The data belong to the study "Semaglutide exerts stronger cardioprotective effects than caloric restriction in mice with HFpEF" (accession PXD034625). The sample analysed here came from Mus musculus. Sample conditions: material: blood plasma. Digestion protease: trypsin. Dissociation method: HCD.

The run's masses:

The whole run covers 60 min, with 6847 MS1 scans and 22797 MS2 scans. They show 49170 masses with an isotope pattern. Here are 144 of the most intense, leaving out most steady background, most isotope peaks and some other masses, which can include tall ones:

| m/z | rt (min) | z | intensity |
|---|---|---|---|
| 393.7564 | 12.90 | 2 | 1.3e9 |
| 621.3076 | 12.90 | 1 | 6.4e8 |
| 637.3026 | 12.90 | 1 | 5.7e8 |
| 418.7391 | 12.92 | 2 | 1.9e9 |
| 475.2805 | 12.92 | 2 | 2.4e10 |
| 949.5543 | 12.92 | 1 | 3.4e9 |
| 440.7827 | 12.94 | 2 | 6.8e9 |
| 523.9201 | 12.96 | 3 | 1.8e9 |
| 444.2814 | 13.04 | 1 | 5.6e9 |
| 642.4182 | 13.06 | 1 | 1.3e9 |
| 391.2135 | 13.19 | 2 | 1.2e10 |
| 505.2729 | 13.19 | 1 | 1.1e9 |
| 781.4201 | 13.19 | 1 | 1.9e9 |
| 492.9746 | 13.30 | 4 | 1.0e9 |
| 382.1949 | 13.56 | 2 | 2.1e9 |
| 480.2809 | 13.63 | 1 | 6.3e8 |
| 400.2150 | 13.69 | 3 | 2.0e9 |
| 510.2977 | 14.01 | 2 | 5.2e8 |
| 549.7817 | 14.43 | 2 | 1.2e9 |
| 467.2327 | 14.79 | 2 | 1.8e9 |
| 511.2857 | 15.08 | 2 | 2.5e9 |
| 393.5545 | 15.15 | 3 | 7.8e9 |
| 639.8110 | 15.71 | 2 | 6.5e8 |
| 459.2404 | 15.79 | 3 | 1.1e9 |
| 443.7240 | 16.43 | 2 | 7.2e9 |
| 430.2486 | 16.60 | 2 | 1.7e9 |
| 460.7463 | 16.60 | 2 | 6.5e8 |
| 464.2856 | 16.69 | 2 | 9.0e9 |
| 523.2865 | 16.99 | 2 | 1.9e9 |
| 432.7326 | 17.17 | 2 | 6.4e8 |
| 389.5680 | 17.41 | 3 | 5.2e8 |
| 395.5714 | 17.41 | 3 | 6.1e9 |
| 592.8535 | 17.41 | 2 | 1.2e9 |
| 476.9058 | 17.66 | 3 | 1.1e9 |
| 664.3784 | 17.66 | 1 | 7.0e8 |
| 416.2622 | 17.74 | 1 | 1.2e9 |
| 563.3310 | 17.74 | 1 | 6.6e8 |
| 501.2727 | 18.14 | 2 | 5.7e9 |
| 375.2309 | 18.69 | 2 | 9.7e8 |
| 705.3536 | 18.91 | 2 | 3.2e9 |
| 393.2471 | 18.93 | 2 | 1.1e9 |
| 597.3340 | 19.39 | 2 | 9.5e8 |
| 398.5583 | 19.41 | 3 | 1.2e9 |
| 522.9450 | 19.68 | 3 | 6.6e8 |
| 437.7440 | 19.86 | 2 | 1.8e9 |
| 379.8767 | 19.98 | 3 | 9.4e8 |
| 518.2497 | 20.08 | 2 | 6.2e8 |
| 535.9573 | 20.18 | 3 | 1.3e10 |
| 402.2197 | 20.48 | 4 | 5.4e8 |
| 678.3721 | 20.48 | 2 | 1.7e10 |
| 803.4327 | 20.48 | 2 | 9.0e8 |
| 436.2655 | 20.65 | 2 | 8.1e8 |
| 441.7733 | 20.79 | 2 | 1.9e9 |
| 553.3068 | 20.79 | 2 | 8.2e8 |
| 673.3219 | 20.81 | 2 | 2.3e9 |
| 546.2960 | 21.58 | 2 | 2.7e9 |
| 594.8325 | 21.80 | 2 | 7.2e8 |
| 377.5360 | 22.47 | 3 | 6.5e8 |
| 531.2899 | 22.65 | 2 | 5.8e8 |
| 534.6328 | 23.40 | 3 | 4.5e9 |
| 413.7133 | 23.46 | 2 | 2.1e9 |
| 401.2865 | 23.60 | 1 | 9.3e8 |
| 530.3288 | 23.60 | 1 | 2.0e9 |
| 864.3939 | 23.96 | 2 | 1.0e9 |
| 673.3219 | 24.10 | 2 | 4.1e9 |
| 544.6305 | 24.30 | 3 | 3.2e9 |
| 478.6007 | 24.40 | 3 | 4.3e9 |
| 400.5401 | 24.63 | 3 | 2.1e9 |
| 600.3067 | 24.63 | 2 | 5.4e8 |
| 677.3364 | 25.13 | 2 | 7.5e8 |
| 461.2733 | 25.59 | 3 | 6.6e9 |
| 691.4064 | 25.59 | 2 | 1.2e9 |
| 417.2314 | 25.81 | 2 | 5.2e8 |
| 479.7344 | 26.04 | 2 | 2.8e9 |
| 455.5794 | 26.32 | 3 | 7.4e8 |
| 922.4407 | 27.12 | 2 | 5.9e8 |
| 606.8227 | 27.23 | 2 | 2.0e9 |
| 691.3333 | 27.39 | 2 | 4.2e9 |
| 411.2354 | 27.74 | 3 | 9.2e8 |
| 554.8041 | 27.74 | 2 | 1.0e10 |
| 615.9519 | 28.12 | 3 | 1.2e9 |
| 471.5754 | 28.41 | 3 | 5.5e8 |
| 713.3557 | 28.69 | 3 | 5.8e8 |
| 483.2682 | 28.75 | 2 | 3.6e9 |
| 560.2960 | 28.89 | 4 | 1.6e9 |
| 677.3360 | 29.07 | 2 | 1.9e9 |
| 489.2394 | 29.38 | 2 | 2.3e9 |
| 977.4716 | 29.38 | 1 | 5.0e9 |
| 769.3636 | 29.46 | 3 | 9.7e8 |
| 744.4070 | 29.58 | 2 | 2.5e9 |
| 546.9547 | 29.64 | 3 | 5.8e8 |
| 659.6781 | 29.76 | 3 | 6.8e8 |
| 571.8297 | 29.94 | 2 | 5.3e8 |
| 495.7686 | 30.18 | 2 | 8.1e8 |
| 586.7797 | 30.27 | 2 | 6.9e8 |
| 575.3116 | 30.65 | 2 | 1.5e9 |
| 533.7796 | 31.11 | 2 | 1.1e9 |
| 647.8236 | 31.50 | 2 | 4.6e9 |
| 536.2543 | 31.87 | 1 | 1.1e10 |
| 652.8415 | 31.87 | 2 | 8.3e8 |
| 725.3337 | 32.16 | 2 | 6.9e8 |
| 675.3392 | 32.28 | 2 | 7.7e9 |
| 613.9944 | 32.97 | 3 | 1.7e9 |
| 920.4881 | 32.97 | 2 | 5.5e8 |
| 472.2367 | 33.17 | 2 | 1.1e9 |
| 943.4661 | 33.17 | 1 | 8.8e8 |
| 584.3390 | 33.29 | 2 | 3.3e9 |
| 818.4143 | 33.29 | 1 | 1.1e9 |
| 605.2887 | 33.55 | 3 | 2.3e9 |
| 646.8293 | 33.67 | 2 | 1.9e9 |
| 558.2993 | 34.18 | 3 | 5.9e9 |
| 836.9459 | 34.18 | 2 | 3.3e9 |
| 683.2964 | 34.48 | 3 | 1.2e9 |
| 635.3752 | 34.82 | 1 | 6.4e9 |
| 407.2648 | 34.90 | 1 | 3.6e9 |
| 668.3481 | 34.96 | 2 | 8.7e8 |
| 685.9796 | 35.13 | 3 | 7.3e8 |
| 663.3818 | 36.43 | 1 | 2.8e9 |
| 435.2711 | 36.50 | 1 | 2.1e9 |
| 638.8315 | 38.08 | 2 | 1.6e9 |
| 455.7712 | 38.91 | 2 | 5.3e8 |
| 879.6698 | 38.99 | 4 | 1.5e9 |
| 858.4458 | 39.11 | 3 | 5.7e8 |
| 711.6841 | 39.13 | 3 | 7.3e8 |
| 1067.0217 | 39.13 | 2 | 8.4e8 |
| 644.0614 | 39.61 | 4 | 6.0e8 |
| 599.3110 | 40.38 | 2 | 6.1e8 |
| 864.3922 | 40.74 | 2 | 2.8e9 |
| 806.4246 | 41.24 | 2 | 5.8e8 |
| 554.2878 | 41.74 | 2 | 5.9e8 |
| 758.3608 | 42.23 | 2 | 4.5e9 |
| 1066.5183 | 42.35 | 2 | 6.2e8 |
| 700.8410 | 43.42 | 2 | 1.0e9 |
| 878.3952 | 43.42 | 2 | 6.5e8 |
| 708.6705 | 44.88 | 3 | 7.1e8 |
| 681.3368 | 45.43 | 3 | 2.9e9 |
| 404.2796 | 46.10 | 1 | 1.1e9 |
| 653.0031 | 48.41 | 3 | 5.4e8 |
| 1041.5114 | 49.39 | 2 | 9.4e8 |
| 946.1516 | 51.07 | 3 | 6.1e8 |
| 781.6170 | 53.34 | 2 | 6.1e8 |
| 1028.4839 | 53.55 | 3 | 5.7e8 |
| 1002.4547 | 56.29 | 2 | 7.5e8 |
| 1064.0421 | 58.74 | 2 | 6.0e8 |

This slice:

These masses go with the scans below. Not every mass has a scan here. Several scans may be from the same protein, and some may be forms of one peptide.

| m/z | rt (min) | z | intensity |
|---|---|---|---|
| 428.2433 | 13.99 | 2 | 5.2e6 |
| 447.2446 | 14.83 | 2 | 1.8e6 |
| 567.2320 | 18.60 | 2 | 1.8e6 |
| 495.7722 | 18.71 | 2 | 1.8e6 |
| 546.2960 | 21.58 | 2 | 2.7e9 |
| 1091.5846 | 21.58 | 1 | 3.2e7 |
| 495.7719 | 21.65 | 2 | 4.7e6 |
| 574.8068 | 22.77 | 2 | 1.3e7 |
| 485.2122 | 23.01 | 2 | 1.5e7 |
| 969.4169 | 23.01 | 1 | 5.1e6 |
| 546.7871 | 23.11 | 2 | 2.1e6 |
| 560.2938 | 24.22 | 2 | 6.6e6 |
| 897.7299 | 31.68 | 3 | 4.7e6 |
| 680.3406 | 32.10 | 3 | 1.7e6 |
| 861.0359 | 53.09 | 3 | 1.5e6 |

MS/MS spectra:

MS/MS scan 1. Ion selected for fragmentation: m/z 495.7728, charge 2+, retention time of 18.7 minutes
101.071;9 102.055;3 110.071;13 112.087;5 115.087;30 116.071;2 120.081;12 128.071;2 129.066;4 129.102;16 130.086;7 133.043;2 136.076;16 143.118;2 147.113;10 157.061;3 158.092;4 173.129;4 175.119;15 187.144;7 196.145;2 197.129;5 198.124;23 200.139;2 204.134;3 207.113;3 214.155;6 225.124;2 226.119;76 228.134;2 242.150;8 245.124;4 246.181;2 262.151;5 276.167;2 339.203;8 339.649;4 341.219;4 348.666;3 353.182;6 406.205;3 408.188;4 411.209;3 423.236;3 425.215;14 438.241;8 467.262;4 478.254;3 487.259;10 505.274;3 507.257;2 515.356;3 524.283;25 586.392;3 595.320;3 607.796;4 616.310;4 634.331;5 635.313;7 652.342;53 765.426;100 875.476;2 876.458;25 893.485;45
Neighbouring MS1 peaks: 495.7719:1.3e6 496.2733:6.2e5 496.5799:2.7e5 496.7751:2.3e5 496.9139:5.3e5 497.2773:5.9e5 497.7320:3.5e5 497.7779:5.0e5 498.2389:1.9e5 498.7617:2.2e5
Annotation: 175.12: y1, 262.15: y2, 425.22: y3, 524.28: y4, 652.34: y5, 765.43: y6, 893.49: y7, 226.12: b2, 339.20: b3, 467.26: b4, 158.09: y1-NH3, 245.12: y2-NH3, 408.19: y3-NH3, 507.26: y4-NH3, 634.33: y5-H2O, 635.31: y5-NH3, 875.48: y7-H2O, 876.46: y7-NH3, 438.24: y7-H2O++, 198.12: a2, 487.26: precursor-NH3++, 200.14: internal QV-CO, 214.16: internal QI-CO, 228.13: internal QV, 242.15: internal QI, 341.22: internal IQV, 101.07: immonium Q, 112.09: immonium R-NH3, 136.08: immonium Y
Suggested sequence: PQIQVYSR
Certainty: 99%
Not ruled out: -
Source protein: Beta-2-microglobulin (B2m, P01887)

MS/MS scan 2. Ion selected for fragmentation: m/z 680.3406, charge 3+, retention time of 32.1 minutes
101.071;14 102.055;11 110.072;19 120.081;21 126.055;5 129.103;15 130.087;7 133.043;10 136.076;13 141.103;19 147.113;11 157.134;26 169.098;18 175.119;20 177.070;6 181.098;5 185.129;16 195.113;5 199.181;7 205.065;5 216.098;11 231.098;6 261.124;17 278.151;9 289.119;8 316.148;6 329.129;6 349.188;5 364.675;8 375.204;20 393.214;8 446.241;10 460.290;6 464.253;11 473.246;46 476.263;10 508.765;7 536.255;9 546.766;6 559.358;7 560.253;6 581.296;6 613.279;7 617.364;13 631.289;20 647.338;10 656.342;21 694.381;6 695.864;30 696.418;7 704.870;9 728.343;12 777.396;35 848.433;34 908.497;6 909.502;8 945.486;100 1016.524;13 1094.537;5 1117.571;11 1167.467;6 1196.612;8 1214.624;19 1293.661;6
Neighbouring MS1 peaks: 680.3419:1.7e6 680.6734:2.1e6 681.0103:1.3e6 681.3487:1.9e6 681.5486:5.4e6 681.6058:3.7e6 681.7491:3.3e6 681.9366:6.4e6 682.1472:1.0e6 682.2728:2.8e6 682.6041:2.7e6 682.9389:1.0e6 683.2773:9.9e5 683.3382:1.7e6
Annotation: 175.12: y1, 617.36: y5, 777.40: y6, 848.43: y7, 945.49: y8, 473.25: y8++, 1016.52: y9, 508.77: y9++, 1117.57: y10, 1214.62: y11, 656.34: y12++, 704.87: y13++, 185.13: b2, 560.25: b5, 631.29: b6, 728.34: b7, 1094.54: b11, 1196.61: y11-H2O, 1293.66: y12-H2O, 647.34: y12-H2O++, 695.86: y13-H2O++, 613.28: b6-H2O, 157.13: a2, 141.10: internal AP-CO, 169.10: internal AP, 195.11: internal PP, 216.10: internal SQ, 231.10: internal TE, 329.13: internal C(+57.02)AP, 393.21: internal PPPT, 464.25: internal PPPTA, 101.07: immonium Q, 102.06: immonium E, 133.04: immonium C(cam)
Suggested sequence: ALSQC(+57.02)APPPTAPAC(+57.02)TELVR
Certainty: 99%
Not ruled out: -
Source protein: Insulin-like growth factor-binding protein 3 (Igfbp3, P47878)

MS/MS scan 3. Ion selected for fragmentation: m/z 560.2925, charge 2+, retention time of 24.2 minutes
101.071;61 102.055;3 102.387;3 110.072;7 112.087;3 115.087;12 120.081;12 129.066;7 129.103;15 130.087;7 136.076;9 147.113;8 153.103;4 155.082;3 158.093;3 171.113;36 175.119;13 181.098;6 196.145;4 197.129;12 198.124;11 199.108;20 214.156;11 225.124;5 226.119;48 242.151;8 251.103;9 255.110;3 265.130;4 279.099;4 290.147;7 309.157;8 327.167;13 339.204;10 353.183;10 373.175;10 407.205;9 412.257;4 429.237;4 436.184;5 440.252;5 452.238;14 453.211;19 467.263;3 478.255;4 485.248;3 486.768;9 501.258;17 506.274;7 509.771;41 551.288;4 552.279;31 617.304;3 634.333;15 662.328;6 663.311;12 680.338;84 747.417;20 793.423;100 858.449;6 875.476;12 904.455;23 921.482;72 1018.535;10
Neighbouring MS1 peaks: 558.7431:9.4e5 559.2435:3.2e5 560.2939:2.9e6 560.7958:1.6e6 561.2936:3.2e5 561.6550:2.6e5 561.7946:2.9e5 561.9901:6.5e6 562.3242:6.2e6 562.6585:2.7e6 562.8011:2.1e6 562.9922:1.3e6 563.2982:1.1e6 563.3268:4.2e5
Annotation: 175.12: y1, 290.15: y2, 453.21: y3, 552.28: y4, 680.34: y5, 793.42: y6, 921.48: y7, 1018.54: y8, 509.77: y8++, 199.11: b2, 327.17: b3, 440.25: b4, 158.09: y1-NH3, 436.18: y3-NH3, 662.33: y5-H2O, 663.31: y5-NH3, 904.46: y7-NH3, 452.24: y7-H2O++, 501.26: y8-NH3++, 181.10: b2-H2O, 309.16: b3-H2O, 171.11: a2, 412.26: a4, 551.29: precursor-H2O++, 198.12: internal PQ-CO, 214.16: internal QI-CO, 226.12: internal PQ, 242.15: internal QI, 251.10: internal YS(+27.99)-CO, 279.10: internal YS(+27.99), 339.20: internal PQI, 467.26: internal PQIQ, 101.07: immonium Q, 112.09: immonium R-NH3, 136.08: immonium Y
Suggested sequence: TPQIQVYS(+27.99)R
Certainty: 90%
Not ruled out: -
Source protein: Beta-2-microglobulin (B2m, P01887)

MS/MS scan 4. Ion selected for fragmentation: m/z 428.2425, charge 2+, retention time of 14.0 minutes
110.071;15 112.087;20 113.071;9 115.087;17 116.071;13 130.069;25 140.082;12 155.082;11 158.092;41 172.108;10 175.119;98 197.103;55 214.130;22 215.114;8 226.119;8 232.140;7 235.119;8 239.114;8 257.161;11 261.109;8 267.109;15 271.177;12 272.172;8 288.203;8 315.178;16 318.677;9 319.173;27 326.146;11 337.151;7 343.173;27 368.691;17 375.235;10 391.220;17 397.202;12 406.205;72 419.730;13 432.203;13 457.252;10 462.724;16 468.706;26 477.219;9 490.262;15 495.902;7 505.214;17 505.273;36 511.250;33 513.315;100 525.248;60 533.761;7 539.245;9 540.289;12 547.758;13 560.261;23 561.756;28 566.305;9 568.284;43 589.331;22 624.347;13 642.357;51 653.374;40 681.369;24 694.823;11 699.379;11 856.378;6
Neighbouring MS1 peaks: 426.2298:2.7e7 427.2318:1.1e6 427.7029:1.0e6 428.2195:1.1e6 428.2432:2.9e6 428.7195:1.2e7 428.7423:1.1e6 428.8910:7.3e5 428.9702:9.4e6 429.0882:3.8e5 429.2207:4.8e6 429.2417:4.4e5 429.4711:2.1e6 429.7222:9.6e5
Annotation: 175.12: y1, 288.20: y2, 513.32: y4, 257.16: y4++, 642.36: y5, 214.13: b2, 343.17: b3, 568.28: b5, 681.37: b6, 158.09: y1-NH3, 271.18: y2-NH3, 624.35: y5-H2O, 391.22: y6-NH3++, 197.10: b2-NH3, 326.15: b3-NH3, 315.18: a3, 540.29: a5, 653.37: a6, 419.73: precursor-NH3++, 226.12: internal PQ, 112.09: immonium R-NH3
Suggested sequence: GREPQLR
Certainty: 90%
Not ruled out: -
Source protein: Protein AMBP (Ambp, Q07456)

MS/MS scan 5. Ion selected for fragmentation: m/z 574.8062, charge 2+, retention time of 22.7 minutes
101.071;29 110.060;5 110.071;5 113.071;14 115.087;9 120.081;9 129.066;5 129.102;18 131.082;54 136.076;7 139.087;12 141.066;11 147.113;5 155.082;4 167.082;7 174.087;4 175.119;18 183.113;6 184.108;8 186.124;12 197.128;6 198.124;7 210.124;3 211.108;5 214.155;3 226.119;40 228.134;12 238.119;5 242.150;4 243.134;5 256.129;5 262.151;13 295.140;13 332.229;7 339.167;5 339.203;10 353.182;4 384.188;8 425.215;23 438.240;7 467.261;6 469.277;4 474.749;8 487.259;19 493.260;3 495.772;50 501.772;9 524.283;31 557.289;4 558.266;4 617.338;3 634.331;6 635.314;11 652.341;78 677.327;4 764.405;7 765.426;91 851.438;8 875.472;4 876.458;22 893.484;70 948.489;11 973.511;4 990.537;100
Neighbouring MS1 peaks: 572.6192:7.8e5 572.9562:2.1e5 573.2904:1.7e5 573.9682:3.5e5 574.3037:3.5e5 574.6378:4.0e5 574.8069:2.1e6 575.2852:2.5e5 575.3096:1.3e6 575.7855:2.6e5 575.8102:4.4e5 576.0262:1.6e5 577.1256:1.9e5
Relative to scan 1, the neutral mass is about 158.07 Da heavier. Recurring here: that scan's y1, y2, y3, y4, y5, y6 and y7. Shifted by that mass: scan 1's b2 to 384.19 (b3 here).
Annotation: 175.12: y1, 262.15: y2, 425.22: y3, 524.28: y4, 652.34: y5, 765.43: y6, 893.48: y7, 990.54: y8, 495.77: y8++, 256.13: b2, 384.19: b3, 634.33: y5-H2O, 635.31: y5-NH3, 875.47: y7-H2O, 876.46: y7-NH3, 438.24: y7-H2O++, 973.51: y8-NH3, 487.26: y8-NH3++, 238.12: b2-H2O, 131.08: a1, 228.13: a2, 198.12: internal PQ-CO, 214.16: internal QI-CO, 226.12: internal PQ, 242.15: internal QI, 339.20: internal PQI, 467.26: internal PQIQ, 469.28: internal QIQV, 101.07: immonium Q, 136.08: immonium Y
Suggested sequence: (+57.02)-TPQIQVYSR
Certainty: 90%
Not ruled out: -
Source protein: Beta-2-microglobulin (B2m, P01887)

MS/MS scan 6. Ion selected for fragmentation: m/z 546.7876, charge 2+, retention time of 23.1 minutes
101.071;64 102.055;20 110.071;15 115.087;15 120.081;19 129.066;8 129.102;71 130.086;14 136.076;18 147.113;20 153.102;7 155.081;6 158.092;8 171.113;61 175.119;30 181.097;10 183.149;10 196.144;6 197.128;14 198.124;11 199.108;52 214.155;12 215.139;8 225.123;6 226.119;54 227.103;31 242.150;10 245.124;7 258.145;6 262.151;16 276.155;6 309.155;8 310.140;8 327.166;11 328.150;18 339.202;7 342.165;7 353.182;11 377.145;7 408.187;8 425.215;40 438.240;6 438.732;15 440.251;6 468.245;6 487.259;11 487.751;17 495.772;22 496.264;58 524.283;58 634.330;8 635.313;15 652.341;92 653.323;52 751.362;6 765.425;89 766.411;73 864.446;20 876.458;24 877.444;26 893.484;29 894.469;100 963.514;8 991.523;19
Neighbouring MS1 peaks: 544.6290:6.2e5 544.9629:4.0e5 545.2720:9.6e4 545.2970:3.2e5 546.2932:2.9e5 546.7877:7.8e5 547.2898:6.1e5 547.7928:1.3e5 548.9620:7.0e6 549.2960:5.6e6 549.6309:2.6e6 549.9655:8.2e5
Annotation: 175.12: y1, 262.15: y2, 425.22: y3, 524.28: y4, 652.34: y5, 765.43: y6, 894.47: y7, 991.52: y8, 496.26: y8++, 199.11: b2, 328.15: b3, 158.09: y1-NH3, 245.12: y2-NH3, 408.19: y3-NH3, 634.33: y5-H2O, 635.31: y5-NH3, 876.46: y7-H2O, 877.44: y7-NH3, 438.73: y7-H2O++, 487.26: y8-H2O++, 487.75: y8-NH3++, 181.10: b2-H2O, 310.14: b3-H2O, 171.11: a2, 214.16: internal IQ-CO, 227.10: internal PQ(+0.98), 242.15: internal IQ, 468.25: internal PQ(+0.98)IQ, 101.07: immonium Q, 136.08: immonium Y
Suggested sequence: TPQ(+0.98)IQVYSR
Certainty: 50%
Not ruled out: TPQIQ(+0.98)VYSR, 45%
The fragments leave the site open.
Source protein: Beta-2-microglobulin (B2m, P01887)

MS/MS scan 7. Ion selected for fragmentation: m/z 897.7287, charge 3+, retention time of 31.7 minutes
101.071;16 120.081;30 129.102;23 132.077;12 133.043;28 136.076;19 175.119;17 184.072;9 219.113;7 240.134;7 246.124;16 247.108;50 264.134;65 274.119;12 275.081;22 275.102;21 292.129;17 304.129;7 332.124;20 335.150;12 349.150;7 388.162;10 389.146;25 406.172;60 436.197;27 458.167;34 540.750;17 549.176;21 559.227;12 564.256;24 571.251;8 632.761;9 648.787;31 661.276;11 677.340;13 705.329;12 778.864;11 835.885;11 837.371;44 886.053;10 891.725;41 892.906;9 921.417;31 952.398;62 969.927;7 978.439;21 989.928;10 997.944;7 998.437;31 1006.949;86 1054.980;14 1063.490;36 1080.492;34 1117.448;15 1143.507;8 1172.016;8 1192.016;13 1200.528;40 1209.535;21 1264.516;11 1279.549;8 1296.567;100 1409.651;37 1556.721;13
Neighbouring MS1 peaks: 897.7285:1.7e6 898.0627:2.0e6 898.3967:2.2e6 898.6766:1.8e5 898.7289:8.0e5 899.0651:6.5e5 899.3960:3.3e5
Annotation: 175.12: y1, 335.15: y2, 436.20: y3, 564.26: y4, 677.34: y5, 837.37: y6, 952.40: y7, 1080.49: y8, 540.75: y8++, 1209.54: y9, 1296.57: y10, 648.79: y10++, 1409.65: y11, 705.33: y11++, 1556.72: y12, 778.86: y12++, 835.89: y13++, 892.91: y14++, 921.42: y15++, 978.44: y16++, 1006.95: y17++, 1063.49: y18++, 1143.51: y19++, 1172.02: y20++, 1200.53: y21++, 292.13: b2, 349.15: b3, 406.17: b4, 1279.55: y10-NH3, 969.93: y16-NH3++, 997.94: y17-H2O++, 998.44: y17-NH3++, 1054.98: y18-NH3++, 1192.02: y21-NH3++, 274.12: b2-H2O, 275.10: b2-NH3, 332.12: b3-NH3, 388.16: b4-H2O, 389.15: b4-NH3, 549.18: b5-NH3, 661.28: b6-H2O, 1117.45: b11-H2O, 1264.52: b12-H2O, 101.07: a1, 264.13: a2, 891.73: precursor-H2O+++, 275.08: internal GGC(+57.02), 120.08: immonium F, 133.04: immonium C(cam), 136.08: immonium Y
Suggested sequence: QYGGC(+57.02)LGNGNNFISEKDC(+57.02)LQTC(+57.02)R
Certainty: 99%
Not ruled out: -
Source protein: Protein AMBP (Ambp, Q07456)

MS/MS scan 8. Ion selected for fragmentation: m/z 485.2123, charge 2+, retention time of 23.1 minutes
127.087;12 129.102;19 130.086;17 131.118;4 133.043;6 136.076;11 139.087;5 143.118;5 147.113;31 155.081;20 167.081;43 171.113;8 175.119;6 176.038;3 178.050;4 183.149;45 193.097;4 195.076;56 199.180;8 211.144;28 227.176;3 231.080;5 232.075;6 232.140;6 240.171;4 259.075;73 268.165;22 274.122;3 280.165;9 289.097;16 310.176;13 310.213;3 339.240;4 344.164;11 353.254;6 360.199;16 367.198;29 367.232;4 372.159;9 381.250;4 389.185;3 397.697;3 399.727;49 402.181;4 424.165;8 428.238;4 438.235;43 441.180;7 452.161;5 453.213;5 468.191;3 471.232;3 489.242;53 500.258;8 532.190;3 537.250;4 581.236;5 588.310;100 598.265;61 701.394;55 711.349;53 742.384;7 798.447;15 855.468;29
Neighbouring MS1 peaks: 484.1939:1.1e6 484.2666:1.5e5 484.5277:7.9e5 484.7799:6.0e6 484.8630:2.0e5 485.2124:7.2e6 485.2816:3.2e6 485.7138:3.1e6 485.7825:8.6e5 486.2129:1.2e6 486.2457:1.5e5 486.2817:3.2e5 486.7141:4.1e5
Annotation: 147.11: y1, 310.18: y2, 367.20: y3, 438.24: y4, 598.27: y5, 711.35: y6, 259.08: b2, 372.16: b3, 532.19: b4, 129.10: y1-H2O, 130.09: y1-NH3, 581.24: y5-NH3, 195.08: b2-CH4SO, 468.19: b4-CH4SO, 231.08: a2, 344.16: a3, 453.21: precursor-CH4SO++, 289.10: internal C(+57.02)AG, 402.18: internal IC(+57.02)AG, 452.16: internal C(+57.02)AGY, 133.04: immonium C(cam), 136.08: immonium Y
Suggested sequence: (-17.03)-QM(+15.99)IC(+57.02)AGYK
Certainty: 99%
Not ruled out: -
Source protein: Plasma kallikrein (Klkb1, P26262)

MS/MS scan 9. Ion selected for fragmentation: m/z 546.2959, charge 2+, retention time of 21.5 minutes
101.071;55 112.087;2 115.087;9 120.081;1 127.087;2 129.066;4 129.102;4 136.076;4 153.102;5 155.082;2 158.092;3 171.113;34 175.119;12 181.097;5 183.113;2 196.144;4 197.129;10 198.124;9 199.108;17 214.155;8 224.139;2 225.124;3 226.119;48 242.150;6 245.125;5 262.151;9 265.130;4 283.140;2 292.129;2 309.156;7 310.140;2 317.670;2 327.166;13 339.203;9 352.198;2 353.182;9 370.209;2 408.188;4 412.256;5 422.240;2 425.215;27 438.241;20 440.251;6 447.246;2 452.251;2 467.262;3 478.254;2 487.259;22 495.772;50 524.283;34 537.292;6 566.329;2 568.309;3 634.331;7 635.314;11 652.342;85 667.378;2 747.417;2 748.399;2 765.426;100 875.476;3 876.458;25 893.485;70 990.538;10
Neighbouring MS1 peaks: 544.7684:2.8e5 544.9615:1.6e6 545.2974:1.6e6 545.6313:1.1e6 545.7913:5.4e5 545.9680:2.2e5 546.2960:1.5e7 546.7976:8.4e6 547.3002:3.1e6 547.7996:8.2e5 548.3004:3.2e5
Against scan 5, the neutral mass is about 57.02 Da lighter. The peaks in common include scan 5's y2, y3, y4, y5, y6, y7, y8 and y8++. Shifted by that mass: that scan's b2 to 199.11, b3 to 327.17.
Annotation: 175.12: y1, 262.15: y2, 425.22: y3, 524.28: y4, 652.34: y5, 765.43: y6, 893.49: y7, 447.25: y7++, 990.54: y8, 495.77: y8++, 199.11: b2, 327.17: b3, 440.25: b4, 568.31: b5, 667.38: b6, 158.09: y1-NH3, 245.13: y2-NH3, 408.19: y3-NH3, 634.33: y5-H2O, 635.31: y5-NH3, 317.67: y5-H2O++, 747.42: y6-H2O, 748.40: y6-NH3, 875.48: y7-H2O, 876.46: y7-NH3, 438.24: y7-H2O++, 487.26: y8-NH3++, 181.10: b2-H2O, 309.16: b3-H2O, 310.14: b3-NH3, 422.24: b4-H2O, 171.11: a2, 412.26: a4, 537.29: precursor-H2O++, 198.12: internal PQ-CO, 214.16: internal QI-CO, 226.12: internal PQ, 242.15: internal QI, 339.20: internal PQI, 370.21: internal QIQ, 467.26: internal PQIQ, 566.33: internal PQIQV, 101.07: immonium Q, 112.09: immonium R-NH3, 136.08: immonium Y
Suggested sequence: TPQIQVYSR
Certainty: 99%
Not ruled out: -
Source protein: Beta-2-microglobulin (B2m, P01887)

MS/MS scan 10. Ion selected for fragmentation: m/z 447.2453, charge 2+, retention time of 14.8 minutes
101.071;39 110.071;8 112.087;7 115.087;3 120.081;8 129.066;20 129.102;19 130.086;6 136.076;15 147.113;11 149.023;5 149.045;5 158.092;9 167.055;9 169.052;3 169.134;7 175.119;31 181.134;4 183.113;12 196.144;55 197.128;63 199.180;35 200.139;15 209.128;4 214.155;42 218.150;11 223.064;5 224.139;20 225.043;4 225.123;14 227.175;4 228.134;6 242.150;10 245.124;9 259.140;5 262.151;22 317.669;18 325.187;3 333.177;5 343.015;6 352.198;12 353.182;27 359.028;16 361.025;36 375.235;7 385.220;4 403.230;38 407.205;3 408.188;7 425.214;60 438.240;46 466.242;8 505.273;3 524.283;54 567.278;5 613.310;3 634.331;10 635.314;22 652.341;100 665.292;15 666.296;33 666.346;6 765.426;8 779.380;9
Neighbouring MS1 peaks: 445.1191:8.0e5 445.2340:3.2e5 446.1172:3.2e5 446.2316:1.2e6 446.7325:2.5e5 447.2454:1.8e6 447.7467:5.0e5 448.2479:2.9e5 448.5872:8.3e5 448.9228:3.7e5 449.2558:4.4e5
Relative to scan 1, this peptide measures about 97.06 Da lighter. Recurring here: that scan's y1, y2, y3, y4, y5 and y6. Shifted by that mass: that scan's b3 to 242.15 (b2 here).
Annotation: 175.12: y1, 262.15: y2, 425.21: y3, 524.28: y4, 652.34: y5, 765.43: y6, 242.15: b2, 158.09: y1-NH3, 245.12: y2-NH3, 407.21: y3-H2O, 408.19: y3-NH3, 634.33: y5-H2O, 635.31: y5-NH3, 317.67: y5-H2O++, 224.14: b2-H2O, 225.12: b2-NH3, 352.20: b3-H2O, 353.18: b3-NH3, 101.07: a1, 214.16: a2, 438.24: precursor-H2O++, 200.14: internal QV-CO, 228.13: internal QV, 112.09: immonium R-NH3, 136.08: immonium Y
Suggested sequence: QIQVYSR
Certainty: 99%
Not ruled out: -
Source protein: Beta-2-microglobulin (B2m, P01887)

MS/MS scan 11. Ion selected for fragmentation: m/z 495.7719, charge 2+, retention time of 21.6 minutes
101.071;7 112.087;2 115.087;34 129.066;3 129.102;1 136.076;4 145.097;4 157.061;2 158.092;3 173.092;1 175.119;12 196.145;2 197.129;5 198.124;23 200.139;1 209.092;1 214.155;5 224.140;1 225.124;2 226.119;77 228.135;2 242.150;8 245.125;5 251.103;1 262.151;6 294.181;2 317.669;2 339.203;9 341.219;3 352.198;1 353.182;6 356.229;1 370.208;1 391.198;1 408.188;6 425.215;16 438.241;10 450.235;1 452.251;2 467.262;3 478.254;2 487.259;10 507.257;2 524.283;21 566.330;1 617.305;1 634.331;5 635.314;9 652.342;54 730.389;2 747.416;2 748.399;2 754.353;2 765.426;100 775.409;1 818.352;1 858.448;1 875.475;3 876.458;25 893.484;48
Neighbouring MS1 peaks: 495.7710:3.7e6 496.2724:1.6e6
Same precursor as scan 1, but 3 min later. The peaks in common include scan 1's b4, y1, y2, y3, y4, y5, y6 and y7.
Annotation: 175.12: y1, 262.15: y2, 425.22: y3, 524.28: y4, 652.34: y5, 765.43: y6, 893.48: y7, 226.12: b2, 339.20: b3, 467.26: b4, 566.33: b5, 158.09: y1-NH3, 245.13: y2-NH3, 408.19: y3-NH3, 507.26: y4-NH3, 634.33: y5-H2O, 635.31: y5-NH3, 317.67: y5-H2O++, 747.42: y6-H2O, 748.40: y6-NH3, 875.48: y7-H2O, 876.46: y7-NH3, 438.24: y7-H2O++, 209.09: b2-NH3, 450.24: b4-NH3, 198.12: a2, 487.26: precursor-NH3++, 200.14: internal QV-CO, 214.16: internal QI-CO, 228.14: internal QV, 242.15: internal QI, 251.10: internal YS, 341.22: internal IQV, 370.21: internal QIQ, 391.20: internal QVY, 101.07: immonium Q, 112.09: immonium R-NH3, 136.08: immonium Y
Suggested sequence: PQIQVYSR
Certainty: 99%
Not ruled out: -
Source protein: Beta-2-microglobulin (B2m, P01887)

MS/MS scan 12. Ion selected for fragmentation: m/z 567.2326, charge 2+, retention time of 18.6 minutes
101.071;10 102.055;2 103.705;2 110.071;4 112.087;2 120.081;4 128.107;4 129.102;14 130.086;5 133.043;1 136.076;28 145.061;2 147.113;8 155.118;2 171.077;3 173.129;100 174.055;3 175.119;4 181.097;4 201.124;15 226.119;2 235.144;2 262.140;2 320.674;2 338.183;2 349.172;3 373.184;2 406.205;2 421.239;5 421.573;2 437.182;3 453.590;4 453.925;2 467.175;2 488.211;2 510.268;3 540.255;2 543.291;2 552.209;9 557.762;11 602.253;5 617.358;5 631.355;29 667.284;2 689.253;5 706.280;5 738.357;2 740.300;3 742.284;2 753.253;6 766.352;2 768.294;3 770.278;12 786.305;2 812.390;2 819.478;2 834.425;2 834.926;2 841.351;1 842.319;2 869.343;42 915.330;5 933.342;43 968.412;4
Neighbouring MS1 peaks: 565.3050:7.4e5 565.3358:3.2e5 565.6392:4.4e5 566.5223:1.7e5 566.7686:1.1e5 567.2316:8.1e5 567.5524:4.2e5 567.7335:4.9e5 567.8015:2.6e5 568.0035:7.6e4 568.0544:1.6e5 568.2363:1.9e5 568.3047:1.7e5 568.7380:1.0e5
Annotation: 437.18: y3, 552.21: y4, 770.28: y5, 933.34: y6, 467.18: y6++, 201.12: b2, 968.41: b7, 102.06: y1-CH4SO, 373.18: y3-CH4SO, 488.21: y4-CH4SO, 706.28: y5-CH4SO, 753.25: y5-NH3, 869.34: y6-CH4SO, 915.33: y6-H2O, 173.13: a2, 112.09: immonium R-NH3, 136.08: immonium Y
Suggested sequence: TVYW(+31.99)DRDM(+15.99)
Certainty: 90%
Not ruled out: -
Source protein: Beta-2-microglobulin (B2m, P01887)

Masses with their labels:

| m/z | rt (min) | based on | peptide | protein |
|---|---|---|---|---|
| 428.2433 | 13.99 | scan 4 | GREPQLR | Ambp |
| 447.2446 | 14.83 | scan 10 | QIQVYSR | B2m |
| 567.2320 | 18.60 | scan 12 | TVYW(+31.99)DRDM(+15.99) | B2m |
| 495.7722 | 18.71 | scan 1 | PQIQVYSR | B2m |
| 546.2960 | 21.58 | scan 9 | TPQIQVYSR | B2m |
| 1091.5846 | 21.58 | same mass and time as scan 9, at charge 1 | TPQIQVYSR | B2m |
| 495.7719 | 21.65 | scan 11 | PQIQVYSR | B2m |
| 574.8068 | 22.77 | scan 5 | (+57.02)-TPQIQVYSR | B2m |
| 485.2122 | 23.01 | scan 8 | (-17.03)-QM(+15.99)IC(+57.02)AGYK | Klkb1 |
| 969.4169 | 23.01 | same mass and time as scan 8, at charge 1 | (-17.03)-QM(+15.99)IC(+57.02)AGYK | Klkb1 |
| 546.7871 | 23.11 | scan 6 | TPQ(+0.98)IQVYSR (site uncertain) | B2m |
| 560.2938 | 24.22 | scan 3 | TPQIQVYS(+27.99)R | B2m |
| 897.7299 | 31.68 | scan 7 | QYGGC(+57.02)LGNGNNFISEKDC(+57.02)LQTC(+57.02)R | Ambp |
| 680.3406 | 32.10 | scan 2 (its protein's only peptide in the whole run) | ALSQC(+57.02)APPPTAPAC(+57.02)TELVR | Igfbp3 (rests on one peptide) |
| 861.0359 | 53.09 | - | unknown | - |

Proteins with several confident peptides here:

- Scans 1, 3, 5, 6, 9, 10, 11 and 12: 4 peptides of Beta-2-microglobulin (B2m, P01887). These scans cover residues 24-32 and 112-119 of its 119 residues.
- Scans 4 and 7: 2 peptides of Protein AMBP (Ambp, Q07456). These scans cover residues 151-157 and 259-281 of its 349 residues.